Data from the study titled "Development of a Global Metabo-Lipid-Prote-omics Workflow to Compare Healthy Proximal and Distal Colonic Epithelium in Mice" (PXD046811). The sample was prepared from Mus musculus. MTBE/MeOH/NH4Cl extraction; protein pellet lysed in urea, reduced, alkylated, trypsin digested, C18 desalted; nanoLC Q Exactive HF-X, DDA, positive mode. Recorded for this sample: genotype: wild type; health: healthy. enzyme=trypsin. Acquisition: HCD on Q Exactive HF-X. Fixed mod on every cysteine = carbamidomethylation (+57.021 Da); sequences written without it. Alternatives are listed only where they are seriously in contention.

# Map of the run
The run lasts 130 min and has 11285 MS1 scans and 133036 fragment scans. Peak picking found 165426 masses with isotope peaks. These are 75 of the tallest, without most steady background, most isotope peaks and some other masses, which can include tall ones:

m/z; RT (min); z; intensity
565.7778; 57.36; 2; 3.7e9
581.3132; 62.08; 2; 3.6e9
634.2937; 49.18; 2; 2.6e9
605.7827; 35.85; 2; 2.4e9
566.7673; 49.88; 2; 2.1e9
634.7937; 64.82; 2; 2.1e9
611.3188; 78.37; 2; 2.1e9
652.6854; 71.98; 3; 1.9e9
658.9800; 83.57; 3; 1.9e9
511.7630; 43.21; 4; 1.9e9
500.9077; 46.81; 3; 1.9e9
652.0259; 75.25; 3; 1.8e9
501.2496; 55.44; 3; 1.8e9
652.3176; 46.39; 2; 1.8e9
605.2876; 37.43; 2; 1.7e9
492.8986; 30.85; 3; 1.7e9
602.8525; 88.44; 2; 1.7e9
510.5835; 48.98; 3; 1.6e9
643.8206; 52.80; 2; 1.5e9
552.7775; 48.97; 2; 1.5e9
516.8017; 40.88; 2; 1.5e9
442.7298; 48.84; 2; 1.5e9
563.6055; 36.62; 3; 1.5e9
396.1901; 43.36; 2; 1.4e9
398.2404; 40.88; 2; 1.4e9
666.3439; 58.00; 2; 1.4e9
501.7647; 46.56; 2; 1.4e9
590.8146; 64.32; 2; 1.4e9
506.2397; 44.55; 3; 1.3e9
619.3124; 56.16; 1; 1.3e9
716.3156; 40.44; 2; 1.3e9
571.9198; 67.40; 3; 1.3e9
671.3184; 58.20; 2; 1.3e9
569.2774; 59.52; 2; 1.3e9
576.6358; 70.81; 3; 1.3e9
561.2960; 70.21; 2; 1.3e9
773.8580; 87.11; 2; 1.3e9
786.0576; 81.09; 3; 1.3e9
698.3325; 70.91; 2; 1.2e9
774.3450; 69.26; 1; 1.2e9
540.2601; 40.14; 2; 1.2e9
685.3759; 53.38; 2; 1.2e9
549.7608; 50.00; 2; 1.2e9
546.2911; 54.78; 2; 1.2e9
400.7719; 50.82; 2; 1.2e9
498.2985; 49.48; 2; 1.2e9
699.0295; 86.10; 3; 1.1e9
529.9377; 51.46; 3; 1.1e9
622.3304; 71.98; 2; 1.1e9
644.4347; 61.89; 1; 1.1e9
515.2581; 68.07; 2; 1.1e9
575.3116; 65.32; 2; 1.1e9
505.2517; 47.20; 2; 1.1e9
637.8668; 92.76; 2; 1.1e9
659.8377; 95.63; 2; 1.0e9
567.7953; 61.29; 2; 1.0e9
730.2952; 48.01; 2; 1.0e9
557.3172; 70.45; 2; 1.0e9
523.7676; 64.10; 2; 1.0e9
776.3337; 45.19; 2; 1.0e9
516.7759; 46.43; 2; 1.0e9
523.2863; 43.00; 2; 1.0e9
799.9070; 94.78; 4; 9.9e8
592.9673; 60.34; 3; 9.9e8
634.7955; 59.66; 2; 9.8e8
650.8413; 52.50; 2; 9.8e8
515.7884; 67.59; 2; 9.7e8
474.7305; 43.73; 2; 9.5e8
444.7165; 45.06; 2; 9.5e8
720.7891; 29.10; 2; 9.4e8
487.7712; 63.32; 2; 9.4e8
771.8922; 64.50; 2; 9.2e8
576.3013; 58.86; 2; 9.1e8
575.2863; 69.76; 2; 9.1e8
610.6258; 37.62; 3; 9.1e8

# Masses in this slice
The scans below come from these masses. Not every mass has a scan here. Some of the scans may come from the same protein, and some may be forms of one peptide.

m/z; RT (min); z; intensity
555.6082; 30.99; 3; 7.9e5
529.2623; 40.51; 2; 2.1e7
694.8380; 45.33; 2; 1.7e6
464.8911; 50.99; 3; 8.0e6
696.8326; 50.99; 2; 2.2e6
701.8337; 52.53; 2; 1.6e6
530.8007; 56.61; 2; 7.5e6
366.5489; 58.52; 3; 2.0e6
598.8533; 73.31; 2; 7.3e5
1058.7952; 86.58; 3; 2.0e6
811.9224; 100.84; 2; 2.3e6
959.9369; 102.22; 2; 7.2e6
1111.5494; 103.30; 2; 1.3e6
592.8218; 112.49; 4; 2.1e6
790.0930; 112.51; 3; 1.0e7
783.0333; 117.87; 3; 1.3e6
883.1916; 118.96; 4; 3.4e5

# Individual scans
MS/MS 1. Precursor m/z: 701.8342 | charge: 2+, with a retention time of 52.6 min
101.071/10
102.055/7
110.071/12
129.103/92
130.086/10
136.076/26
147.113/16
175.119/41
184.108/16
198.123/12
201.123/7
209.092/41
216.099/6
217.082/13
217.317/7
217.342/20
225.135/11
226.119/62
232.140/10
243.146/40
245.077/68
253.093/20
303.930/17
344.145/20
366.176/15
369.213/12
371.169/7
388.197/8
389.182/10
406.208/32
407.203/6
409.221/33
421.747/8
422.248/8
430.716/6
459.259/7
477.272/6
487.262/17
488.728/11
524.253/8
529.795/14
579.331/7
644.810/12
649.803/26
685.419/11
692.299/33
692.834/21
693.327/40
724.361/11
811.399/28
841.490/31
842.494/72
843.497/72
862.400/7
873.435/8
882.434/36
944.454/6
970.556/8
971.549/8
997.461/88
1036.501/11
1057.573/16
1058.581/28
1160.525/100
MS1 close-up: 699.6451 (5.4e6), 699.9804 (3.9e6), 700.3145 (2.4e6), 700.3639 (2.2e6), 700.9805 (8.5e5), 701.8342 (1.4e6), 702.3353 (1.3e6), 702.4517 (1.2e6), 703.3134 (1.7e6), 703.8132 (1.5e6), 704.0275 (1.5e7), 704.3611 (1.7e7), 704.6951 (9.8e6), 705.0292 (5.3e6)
Annotated peaks:
ion	m/z
y_1	175.119
y_3	409.221
y_4	524.253
y_6	724.361
y_7	811.399
y_8	882.434
y_9	997.461
y_10	1160.525
y_11^2+	644.810
b_2	243.146
b_3	406.208
b_2-H2O	225.135
b_2-NH3	226.119
b_3-H2O	388.197
b_3-NH3	389.182
b_8-NH3	862.400
b_9-H2O^2+	488.728
parent-H2O^2+	692.834
parent-NH3^2+	693.327
int. SI	201.123
Imm-Y	136.076
Ranking:
1. NKYDASSIDFSR [confident]

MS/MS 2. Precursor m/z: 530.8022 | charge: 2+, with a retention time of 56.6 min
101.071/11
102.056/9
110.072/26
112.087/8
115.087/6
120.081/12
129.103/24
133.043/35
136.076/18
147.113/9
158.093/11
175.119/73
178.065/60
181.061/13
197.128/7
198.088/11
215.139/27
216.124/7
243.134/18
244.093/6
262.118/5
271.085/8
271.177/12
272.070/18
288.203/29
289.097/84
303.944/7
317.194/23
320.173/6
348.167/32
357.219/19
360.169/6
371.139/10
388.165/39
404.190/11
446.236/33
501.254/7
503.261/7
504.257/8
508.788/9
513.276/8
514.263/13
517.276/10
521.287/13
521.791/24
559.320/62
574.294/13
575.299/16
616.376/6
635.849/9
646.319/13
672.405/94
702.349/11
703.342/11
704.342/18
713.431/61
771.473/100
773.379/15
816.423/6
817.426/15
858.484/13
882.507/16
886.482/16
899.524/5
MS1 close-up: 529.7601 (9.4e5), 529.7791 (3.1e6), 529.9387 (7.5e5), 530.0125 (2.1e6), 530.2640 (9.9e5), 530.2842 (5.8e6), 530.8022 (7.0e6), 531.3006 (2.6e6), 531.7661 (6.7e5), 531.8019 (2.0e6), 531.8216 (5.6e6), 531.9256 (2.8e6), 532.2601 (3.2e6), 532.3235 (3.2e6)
Annotated peaks:
ion	m/z
y_1	175.119
y_2	288.203
y_8	771.473
y_9	858.484
b_6	574.294
b_8	702.349
b_9	773.379
b_10	886.482
y_1-NH3	158.093
y_2-NH3	271.177
parent-H2O^2+	521.791
Imm-R-NH3	112.087
Ranking:
1. TTSGARGAAIR [possible]

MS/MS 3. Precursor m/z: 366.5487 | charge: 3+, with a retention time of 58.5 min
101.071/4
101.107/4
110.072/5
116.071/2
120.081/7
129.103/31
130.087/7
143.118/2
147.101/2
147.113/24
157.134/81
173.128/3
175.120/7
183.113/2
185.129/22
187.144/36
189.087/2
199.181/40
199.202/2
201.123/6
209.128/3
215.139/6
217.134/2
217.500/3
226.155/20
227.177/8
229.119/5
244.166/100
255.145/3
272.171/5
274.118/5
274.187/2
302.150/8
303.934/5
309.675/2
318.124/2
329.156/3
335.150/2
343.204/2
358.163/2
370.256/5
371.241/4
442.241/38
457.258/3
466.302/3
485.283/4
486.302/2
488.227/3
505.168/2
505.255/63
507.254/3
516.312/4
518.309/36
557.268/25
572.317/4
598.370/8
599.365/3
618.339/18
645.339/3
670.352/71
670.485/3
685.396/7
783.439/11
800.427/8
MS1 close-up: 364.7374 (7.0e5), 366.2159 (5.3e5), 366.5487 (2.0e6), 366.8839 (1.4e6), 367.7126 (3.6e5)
Annotated peaks:
ion	m/z
y_1	147.113
y_2	244.166
y_5	572.317
y_6	685.396
y_6^2+	343.204
y_7	800.427
y_8^2+	457.258
b_2	185.129
y_1-H2O	129.103
y_1-NH3	130.087
y_2-H2O	226.155
a_2	157.134
int. GRD	329.156
int. DIGR	442.241
Imm-K	101.107
Ranking:
1. ALLDIGRDPK [confident]

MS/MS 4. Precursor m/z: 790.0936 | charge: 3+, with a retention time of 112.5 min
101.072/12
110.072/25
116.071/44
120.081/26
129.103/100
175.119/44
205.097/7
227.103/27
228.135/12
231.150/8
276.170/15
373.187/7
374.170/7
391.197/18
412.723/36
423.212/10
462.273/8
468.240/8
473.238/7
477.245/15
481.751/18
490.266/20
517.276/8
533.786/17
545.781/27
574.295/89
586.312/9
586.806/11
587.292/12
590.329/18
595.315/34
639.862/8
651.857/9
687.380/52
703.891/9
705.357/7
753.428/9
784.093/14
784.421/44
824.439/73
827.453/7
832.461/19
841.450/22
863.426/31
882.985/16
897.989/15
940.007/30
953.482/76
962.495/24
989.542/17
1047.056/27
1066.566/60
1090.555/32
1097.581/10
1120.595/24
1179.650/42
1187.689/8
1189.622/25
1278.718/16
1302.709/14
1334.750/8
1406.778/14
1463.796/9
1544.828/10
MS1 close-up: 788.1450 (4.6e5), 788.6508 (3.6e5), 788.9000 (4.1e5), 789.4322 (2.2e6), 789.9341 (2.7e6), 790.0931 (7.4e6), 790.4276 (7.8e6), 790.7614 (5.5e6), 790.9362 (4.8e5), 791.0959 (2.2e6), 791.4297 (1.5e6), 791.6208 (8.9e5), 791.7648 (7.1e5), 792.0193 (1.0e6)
Annotated peaks:
ion	m/z
y_1	175.119
y_4	517.276
y_5	574.295
y_6	687.380
y_7	824.439
y_7^2+	412.723
y_8	953.482
y_8^2+	477.245
y_9	1066.566
y_9^2+	533.786
y_10	1179.650
y_10^2+	590.329
y_11	1278.718
y_11^2+	639.862
y_12	1406.778
y_12^2+	703.891
y_13^2+	753.428
y_15^2+	832.461
y_16^2+	882.985
y_17^2+	940.007
y_18^2+	989.542
y_19^2+	1047.056
y_20^2+	1120.595
b_2	276.170
b_3	391.197
b_4	490.266
b_6	705.357
b_8	863.426
b_9	962.495
b_9^2+	481.751
b_10	1090.555
b_10^2+	545.781
b_11	1189.622
b_11^2+	595.315
b_12	1302.709
b_12^2+	651.857
b_14	1544.828
b_15^2+	841.450
b_16^2+	897.989
b_20^2+	1097.581
y_8-H2O^2+	468.240
b_3-H2O	373.187
b_3-NH3	374.170
b_4-NH3	473.238
b_8-H2O^2+	423.212
b_11-H2O^2+	586.312
b_11-NH3^2+	586.806
a_4	462.273
parent-H2O^3+	784.093
parent-NH3^3+	784.421
int. VQ	228.135
Imm-Q	101.072
Imm-H	110.072
Imm-F	120.081
Ranking:
1. KFDVNTSAVQVLIEHIGNLDR [confident]

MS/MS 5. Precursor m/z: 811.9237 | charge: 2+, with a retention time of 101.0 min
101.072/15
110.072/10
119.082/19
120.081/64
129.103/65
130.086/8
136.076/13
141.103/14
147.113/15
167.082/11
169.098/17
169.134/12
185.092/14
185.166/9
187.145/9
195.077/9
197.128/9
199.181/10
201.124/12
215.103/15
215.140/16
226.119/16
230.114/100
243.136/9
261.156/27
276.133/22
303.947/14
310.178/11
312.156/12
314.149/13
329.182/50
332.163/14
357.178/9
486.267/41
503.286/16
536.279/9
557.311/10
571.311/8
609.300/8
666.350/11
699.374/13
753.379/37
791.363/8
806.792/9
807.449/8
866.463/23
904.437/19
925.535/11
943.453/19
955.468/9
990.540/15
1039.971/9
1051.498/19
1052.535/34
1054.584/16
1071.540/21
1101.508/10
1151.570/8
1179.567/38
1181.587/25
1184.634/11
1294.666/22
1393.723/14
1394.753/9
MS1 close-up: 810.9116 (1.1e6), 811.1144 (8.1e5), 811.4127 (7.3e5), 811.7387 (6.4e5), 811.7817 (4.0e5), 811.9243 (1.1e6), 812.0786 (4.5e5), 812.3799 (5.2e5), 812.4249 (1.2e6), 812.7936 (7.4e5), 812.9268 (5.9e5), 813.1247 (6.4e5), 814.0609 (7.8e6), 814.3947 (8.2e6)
Annotated peaks:
ion	m/z
y_1	147.113
y_4	503.286
y_5	666.350
y_6	753.379
y_7	866.463
y_8	1052.535
y_9	1181.587
y_10	1294.666
y_11	1393.723
b_2	230.114
b_3	329.182
b_5	571.311
y_1-H2O	129.103
y_1-NH3	130.086
b_3-NH3	312.156
int. QVE	357.178
Imm-Q	101.072
Imm-Y	136.076
Ranking:
1. TQVLEWISYQVEK [confident]

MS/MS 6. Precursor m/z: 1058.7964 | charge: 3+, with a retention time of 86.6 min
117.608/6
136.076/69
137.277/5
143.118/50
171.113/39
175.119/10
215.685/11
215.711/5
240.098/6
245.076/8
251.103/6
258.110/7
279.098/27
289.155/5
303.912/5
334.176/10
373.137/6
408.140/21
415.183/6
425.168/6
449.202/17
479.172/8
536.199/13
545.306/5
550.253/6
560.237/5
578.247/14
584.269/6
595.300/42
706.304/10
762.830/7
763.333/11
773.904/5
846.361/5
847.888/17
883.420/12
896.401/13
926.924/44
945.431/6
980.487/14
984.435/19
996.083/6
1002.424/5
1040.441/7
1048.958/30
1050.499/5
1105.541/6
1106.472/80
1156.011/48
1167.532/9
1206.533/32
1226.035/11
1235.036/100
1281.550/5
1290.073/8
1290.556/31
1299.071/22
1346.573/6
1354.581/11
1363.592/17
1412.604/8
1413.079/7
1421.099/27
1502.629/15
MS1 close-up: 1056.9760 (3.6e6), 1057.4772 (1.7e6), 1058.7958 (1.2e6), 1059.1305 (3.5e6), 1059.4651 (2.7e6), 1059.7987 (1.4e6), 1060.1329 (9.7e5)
Annotated peaks:
ion	m/z
y_1	175.119
y_4	595.300
y_6	896.401
y_8	1167.532
y_8^2+	584.269
y_11^2+	762.830
y_13^2+	847.888
y_15^2+	926.924
y_16^2+	984.435
y_17^2+	1048.958
y_18^2+	1106.472
y_19^2+	1156.011
y_20^2+	1206.533
y_21^2+	1235.036
y_22^2+	1299.071
y_23^2+	1363.592
y_24^2+	1421.099
y_25^2+	1502.629
b_2	171.113
b_3	334.176
b_4	449.202
b_5	578.247
b_6	706.304
b_7	763.333
b_23^2+	1290.556
y_17-NH3^2+	1040.441
y_21-H2O^2+	1226.035
y_22-H2O^2+	1290.073
y_23-H2O^2+	1354.581
y_24-NH3^2+	1412.604
b_5-H2O	560.237
b_8-H2O	846.361
b_9-H2O	945.431
b_23-H2O^2+	1281.550
a_2	143.118
a_5	550.253
int. EQ-H2O	240.098
int. DE	245.076
int. YD-CO	251.103
int. EQ	258.110
int. YD	279.098
int. DEQ	373.137
int. YDE	408.140
int. YDEQ	536.199
Imm-Y	136.076
Ranking:
1. AVYDEQGTVDEDSAGLNQDRDWDAYWR [confident]

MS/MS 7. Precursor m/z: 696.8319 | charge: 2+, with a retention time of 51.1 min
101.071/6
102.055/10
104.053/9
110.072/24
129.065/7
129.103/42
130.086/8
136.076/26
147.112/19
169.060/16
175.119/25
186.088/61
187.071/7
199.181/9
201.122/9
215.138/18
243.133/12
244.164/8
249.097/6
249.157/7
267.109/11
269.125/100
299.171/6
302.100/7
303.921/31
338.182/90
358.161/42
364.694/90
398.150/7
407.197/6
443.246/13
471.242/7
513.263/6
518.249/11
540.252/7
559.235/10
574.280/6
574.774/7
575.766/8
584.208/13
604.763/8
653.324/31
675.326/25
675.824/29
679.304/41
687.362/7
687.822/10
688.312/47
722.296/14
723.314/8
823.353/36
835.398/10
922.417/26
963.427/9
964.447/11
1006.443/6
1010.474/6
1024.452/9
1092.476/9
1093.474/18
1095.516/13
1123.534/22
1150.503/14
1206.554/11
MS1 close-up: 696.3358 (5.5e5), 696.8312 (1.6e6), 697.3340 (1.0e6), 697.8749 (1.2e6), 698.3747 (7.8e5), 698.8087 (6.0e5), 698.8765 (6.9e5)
Annotated peaks:
ion	m/z
y_1	175.119
y_4	559.235
y_5	722.296
y_6	823.353
y_7	922.417
y_8^2+	518.249
y_9^2+	575.766
b_2	243.133
b_3	358.161
b_4	471.242
a_2	215.138
a_4	443.246
parent-H2O^2+	687.822
parent-NH3^2+	688.312
Imm-E	102.055
Imm-H	110.072
Imm-Y	136.076
Ranking:
1. LEDIVTYHCSR [confident]

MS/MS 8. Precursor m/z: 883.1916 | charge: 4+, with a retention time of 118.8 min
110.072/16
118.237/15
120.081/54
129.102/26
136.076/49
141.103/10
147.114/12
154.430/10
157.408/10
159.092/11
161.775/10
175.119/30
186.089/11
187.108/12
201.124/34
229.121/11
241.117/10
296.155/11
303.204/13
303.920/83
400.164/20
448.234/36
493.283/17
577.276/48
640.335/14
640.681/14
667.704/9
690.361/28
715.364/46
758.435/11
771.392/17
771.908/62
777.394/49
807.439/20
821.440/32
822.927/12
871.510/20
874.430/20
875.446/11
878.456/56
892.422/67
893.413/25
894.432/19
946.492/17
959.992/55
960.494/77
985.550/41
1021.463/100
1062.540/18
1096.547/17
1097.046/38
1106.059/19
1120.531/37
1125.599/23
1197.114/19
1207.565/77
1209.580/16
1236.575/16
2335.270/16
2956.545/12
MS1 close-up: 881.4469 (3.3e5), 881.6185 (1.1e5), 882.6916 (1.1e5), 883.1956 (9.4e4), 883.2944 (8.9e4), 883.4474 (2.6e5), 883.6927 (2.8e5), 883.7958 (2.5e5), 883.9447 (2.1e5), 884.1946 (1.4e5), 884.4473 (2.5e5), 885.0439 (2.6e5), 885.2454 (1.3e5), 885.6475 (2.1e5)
Annotated peaks:
ion	m/z
y_1	175.119
y_3	448.234
y_4	577.276
y_5	690.361
y_6	777.394
y_7	892.422
y_8	1021.463
y_9	1120.531
y_10	1207.565
b_7	758.435
b_8	871.510
b_9	985.550
b_9^2+	493.283
b_12^2+	715.364
b_13^2+	771.908
b_14^2+	821.440
b_15^2+	878.456
b_16^2+	959.992
b_16^3+	640.335
b_19-H2O^2+	1096.547
b_19-NH3^2+	1097.046
b_21-NH3^2+	1197.114
int. SV	187.108
int. SL	201.124
Imm-H	110.072
Imm-F	120.081
Imm-Y	136.076
Imm-W	159.092
b_16^2+ iso1	960.494
Ranking:
1. AVVHTHLLNPEW(+31.99)LVNYFGSLSVEDSLECLR [probable]

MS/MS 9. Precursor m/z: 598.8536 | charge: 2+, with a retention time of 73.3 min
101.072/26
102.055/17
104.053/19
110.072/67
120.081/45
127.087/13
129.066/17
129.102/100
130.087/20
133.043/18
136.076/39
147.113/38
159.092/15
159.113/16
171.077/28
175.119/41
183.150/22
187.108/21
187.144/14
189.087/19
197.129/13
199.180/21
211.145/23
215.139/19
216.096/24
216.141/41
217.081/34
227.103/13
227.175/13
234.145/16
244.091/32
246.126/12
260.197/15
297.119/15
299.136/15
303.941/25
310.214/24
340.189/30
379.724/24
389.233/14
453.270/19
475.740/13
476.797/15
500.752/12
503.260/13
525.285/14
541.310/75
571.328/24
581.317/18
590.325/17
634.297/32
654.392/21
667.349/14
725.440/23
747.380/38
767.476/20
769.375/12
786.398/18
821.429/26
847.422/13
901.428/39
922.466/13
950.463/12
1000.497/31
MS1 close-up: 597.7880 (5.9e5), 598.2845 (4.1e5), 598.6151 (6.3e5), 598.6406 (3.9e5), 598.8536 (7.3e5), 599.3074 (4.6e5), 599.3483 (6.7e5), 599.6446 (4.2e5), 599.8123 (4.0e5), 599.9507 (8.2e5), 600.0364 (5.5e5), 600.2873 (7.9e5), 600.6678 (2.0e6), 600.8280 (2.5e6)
Annotated peaks:
ion	m/z
y_1	147.113
y_2	234.145
y_6	654.392
y_7	767.476
b_2	216.096
y_1-H2O	129.102
y_1-NH3	130.087
b_3-H2O	299.136
Imm-H	110.072
Ranking:
1. TNTLLGHLISK [likely]
Looks chimeric with: TDDQFSVVDFNHNVR, 3+, precursor 598.28. Ions: y_1 175.119, b_2 217.081, y_4 525.285, y_6 786.398, y_7 901.428, y_8 1000.497

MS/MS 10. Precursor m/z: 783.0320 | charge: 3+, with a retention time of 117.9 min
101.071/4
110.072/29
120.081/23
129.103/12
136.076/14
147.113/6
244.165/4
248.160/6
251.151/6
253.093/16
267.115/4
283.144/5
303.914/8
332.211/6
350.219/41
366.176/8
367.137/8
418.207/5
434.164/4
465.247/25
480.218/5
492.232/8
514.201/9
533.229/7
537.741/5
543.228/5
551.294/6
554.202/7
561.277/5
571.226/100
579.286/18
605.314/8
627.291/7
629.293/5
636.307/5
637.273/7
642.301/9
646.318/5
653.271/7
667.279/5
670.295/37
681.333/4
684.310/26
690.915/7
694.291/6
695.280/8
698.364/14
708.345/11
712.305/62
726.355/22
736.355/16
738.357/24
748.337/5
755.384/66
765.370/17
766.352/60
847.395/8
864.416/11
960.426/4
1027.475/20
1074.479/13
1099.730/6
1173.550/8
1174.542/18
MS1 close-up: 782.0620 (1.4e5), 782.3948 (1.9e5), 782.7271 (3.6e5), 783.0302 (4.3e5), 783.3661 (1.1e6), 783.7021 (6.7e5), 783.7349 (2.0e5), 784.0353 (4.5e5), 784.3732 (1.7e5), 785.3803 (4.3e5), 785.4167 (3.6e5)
Annotated peaks:
ion	m/z
y_1	147.113
y_2	248.160
y_4	492.232
y_5	605.314
y_6	736.355
y_7	864.416
y_8	1027.475
y_9	1174.542
b_8	960.426
b_9	1074.479
b_9^2+	537.741
b_10	1173.550
y_1-H2O	129.103
y_7-NH3	847.395
Imm-Q	101.071
Imm-F	120.081
Imm-Y	136.076
Ranking:
1. VKDMEDLENVFYQMIDETK [confident]

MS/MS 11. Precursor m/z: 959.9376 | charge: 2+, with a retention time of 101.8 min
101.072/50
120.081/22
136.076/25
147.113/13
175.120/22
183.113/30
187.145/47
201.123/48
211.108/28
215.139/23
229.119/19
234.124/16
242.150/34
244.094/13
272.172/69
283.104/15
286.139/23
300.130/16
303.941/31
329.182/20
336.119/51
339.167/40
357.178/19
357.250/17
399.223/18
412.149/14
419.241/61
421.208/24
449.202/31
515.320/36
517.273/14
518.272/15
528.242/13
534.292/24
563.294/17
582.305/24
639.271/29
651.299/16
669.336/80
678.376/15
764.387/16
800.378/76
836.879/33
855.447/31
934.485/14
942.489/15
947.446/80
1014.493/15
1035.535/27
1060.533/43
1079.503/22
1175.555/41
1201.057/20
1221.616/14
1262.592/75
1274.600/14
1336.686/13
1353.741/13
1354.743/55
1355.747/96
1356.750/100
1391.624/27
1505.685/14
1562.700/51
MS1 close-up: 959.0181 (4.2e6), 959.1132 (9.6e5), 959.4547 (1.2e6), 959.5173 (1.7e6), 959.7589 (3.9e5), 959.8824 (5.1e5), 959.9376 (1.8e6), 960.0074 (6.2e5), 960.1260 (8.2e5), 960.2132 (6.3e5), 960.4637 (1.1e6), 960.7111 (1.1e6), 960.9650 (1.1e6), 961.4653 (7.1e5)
Annotated peaks:
ion	m/z
y_1	175.120
y_2	272.172
y_3	419.241
y_4	582.305
y_5	669.336
y_6	800.378
y_7	947.446
y_8	1060.533
y_9	1175.555
y_10	1262.592
y_11	1391.624
y_12	1505.685
y_13	1562.700
b_2	229.119
b_3	357.178
b_5	528.242
y_14-H2O^2+	836.879
b_2-H2O	211.108
b_3-H2O	339.167
b_6-H2O	639.271
a_2	201.123
a_3	329.182
int. NE	244.094
int. QGN	300.130
Imm-Q	101.072
Imm-F	120.081
Imm-Y	136.076
Ranking:
1. EVQGNESDLFMSYFPR [confident]
Looks chimeric with: LQVELDSVTGLLSQSDSK, 2+, precursor 960.00. Ions: y_1 147.113, b_2 242.150, y_6 651.299, y_9 934.485, y_10 1035.535, b_13 1355.747

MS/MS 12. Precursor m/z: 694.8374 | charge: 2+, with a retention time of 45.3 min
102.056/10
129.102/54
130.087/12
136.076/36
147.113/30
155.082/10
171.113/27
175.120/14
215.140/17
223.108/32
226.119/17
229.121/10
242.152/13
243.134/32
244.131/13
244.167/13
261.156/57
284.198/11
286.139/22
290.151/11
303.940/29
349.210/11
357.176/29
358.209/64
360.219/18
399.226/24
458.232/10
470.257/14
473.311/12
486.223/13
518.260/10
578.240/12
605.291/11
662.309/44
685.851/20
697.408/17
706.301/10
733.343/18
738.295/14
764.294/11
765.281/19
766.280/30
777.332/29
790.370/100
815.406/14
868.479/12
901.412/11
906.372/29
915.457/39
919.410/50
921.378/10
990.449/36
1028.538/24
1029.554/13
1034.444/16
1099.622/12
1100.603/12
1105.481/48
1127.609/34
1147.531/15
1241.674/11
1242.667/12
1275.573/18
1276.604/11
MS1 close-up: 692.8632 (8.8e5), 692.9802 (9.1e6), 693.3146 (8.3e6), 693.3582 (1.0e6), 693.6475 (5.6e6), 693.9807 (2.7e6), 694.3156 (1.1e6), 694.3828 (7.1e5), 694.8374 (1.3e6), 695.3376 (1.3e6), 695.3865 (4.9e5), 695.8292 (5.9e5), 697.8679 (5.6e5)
Annotated peaks:
ion	m/z
y_1	147.113
y_5	518.260
y_6	605.291
y_7	662.309
y_8	733.343
y_9	790.370
y_10	919.410
y_11	990.449
y_12	1105.481
y_14	1275.573
b_2	171.113
b_3	284.198
b_4	399.226
b_5	470.257
y_1-H2O	129.102
y_1-NH3	130.087
y_10-H2O	901.412
int. GLD	286.139
int. GLDA	357.176
Imm-E	102.056
Ranking:
1. IGLDAEGAGSGNAEK [confident]

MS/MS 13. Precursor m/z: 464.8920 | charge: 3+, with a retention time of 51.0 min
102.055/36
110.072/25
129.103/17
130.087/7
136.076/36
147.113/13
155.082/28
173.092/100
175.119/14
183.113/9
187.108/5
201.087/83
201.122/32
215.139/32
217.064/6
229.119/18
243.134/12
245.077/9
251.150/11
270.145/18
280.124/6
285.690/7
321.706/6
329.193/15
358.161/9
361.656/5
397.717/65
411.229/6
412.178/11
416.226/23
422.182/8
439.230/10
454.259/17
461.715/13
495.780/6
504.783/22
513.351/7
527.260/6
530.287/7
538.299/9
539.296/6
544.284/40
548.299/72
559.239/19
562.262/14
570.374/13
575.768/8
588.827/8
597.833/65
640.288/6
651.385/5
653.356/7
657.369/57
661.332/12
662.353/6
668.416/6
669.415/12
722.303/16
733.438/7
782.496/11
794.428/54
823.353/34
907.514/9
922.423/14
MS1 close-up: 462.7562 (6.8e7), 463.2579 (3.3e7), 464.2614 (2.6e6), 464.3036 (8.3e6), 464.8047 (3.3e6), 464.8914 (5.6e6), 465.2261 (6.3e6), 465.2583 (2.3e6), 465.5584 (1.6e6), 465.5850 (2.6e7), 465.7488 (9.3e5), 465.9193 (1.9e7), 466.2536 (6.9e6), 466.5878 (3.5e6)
Same neutral mass as scan 7, at another charge and at about the same time. Recurring here: that scan's b_2, b_3, y_1, y_4, y_5, y_6, y_7 and y_9^2+.
Annotated peaks:
ion	m/z
y_1	175.119
y_3	422.182
y_4	559.239
y_4^2+	280.124
y_5	722.303
y_5^2+	361.656
y_6	823.353
y_6^2+	412.178
y_7	922.423
y_7^2+	461.715
y_9^2+	575.768
y_10^2+	640.288
b_2	243.134
b_3	358.161
b_6-H2O	653.356
a_2	215.139
Imm-E	102.055
Imm-H	110.072
Imm-Y	136.076
Ranking:
1. LEDIVTYHCSR [confident]
Looks chimeric with: AEVSTIHLQSPGR, 3+, precursor 465.58. Ions: b_2 201.087, y_3 329.193, y_4 416.226, y_5 544.284, y_6 657.369, y_7 794.428, y_8 907.514

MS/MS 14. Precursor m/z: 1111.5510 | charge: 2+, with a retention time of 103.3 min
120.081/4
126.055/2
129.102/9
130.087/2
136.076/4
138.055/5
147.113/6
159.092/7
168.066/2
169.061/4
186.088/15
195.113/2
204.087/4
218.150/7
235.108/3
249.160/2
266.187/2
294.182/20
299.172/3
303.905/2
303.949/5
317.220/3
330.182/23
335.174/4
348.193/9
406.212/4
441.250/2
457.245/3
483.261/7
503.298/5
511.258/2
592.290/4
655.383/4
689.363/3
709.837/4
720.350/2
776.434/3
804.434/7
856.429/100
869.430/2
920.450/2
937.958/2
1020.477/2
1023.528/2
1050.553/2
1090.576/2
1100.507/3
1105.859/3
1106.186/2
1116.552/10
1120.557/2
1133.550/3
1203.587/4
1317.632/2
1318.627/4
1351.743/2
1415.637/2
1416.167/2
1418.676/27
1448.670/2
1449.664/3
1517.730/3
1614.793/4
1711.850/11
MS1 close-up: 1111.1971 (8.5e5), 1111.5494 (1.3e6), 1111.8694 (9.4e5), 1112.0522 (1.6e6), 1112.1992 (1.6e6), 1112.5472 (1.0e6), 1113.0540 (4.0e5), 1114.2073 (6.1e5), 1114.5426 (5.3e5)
Annotated peaks:
ion	m/z
y_1	147.113
y_3	335.174
y_4	406.212
y_5	592.290
y_6	720.350
y_13	1418.676
y_13^2+	709.837
y_14	1517.730
y_15	1614.793
y_16	1711.850
y_16^2+	856.429
y_17^2+	937.958
b_2	235.108
b_3	348.193
b_4	511.258
b_7	804.434
y_1-H2O	129.102
y_1-NH3	130.087
b_3-H2O	330.182
a_4	483.261
a_7	776.434
int. PP	195.113
int. PPV	294.182
int. YPPV	457.245
Imm-F	120.081
Imm-Y	136.076
Imm-W	159.092
Ranking:
1. FSLYPPVPGQESSLQWAGMK [confident]
Looks chimeric with: GQLSDDEKFLFVDKNFMNSPMAQADWVAK, 3+, precursor 1111.20. Ions: b_2 186.088, y_2 218.150, b_3 299.172, y_3 317.220, y_4 503.298, y_6 689.363, y_10 1116.552, b_10 1133.550, y_11 1203.587, y_12 1317.632, y_13 1448.670

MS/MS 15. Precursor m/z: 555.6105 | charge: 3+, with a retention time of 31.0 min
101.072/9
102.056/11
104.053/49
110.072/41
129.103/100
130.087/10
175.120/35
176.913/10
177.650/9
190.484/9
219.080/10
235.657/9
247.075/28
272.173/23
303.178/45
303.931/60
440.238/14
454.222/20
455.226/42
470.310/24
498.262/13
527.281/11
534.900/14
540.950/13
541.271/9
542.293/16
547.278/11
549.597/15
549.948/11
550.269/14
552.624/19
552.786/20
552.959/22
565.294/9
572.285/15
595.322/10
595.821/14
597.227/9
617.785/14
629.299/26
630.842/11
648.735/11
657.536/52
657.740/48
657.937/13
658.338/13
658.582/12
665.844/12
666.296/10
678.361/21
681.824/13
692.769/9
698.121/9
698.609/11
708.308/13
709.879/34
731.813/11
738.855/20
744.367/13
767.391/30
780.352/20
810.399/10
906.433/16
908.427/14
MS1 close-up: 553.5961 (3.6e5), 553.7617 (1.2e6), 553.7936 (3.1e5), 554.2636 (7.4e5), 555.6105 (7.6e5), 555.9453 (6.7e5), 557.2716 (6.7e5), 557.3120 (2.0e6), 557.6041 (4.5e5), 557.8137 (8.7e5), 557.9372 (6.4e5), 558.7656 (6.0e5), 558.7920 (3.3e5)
Annotated peaks:
ion	m/z
y_1	175.120
y_4	470.310
y_4^2+	235.657
y_10^2+	595.322
y_11^2+	630.842
y_13^2+	709.879
y_14^2+	767.391
b_2	247.075
y_12-NH3^2+	665.844
a_2	219.080
parent-H2O^3+	549.597
int. DNPK	455.226
Imm-Q	101.072
Imm-M	104.053
Imm-H	110.072
y_10^2+ iso1	595.821
Ranking:
1. MDASAHDNPKQPVVR [probable]

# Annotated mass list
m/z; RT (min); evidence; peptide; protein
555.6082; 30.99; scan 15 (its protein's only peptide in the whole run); MDASAHDNPKQPVVR; Wdr47 (rests on one peptide)
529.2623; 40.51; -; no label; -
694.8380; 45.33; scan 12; IGLDAEGAGSGNAEK; Uros
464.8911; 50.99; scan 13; LEDIVTYHCSR; Cfb
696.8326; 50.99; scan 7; LEDIVTYHCSR; Cfb
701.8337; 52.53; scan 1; NKYDASSIDFSR; Elf3
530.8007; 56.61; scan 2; TTSGARGAAIR (only a guess); Capg, if the peptide is right
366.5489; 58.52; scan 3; ALLDIGRDPK; Cfb
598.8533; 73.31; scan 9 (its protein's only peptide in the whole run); TNTLLGHLISK (uncertain); Lama3, if the peptide is right (rests on one peptide)
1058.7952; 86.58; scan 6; AVYDEQGTVDEDSAGLNQDRDWDAYWR; Dnajc9
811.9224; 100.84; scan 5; TQVLEWISYQVEK; Elf3
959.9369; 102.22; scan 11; EVQGNESDLFMSYFPR; Capg
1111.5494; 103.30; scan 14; FSLYPPVPGQESSLQWAGMK; Mrps11
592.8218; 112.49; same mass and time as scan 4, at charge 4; KFDVNTSAVQVLIEHIGNLDR; Cltc
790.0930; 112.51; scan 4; KFDVNTSAVQVLIEHIGNLDR; Cltc
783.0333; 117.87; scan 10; VKDMEDLENVFYQMIDETK; Cfb
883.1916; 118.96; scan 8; AVVHTHLLNPEW(+31.99)LVNYFGSLSVEDSLECLR; Cltc

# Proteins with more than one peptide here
- Scans 1 and 5: 2 peptides of ETS-related transcription factor Elf-3 (Elf3, Q3UPW2). These scans cover residues 89-113 of its 391 residues.
- Scans 3, 7, 10 and 13: 3 peptides of Complement factor B (Cfb, P04186). These scans cover residues 180-190, 404-413 and 452-470 of its 761 residues.
- Scans 4 and 8: 2 peptides of Clathrin heavy chain 1 (Cltc, Q68FD5). These scans cover residues 639-668 and 1074-1094 of its 1675 residues.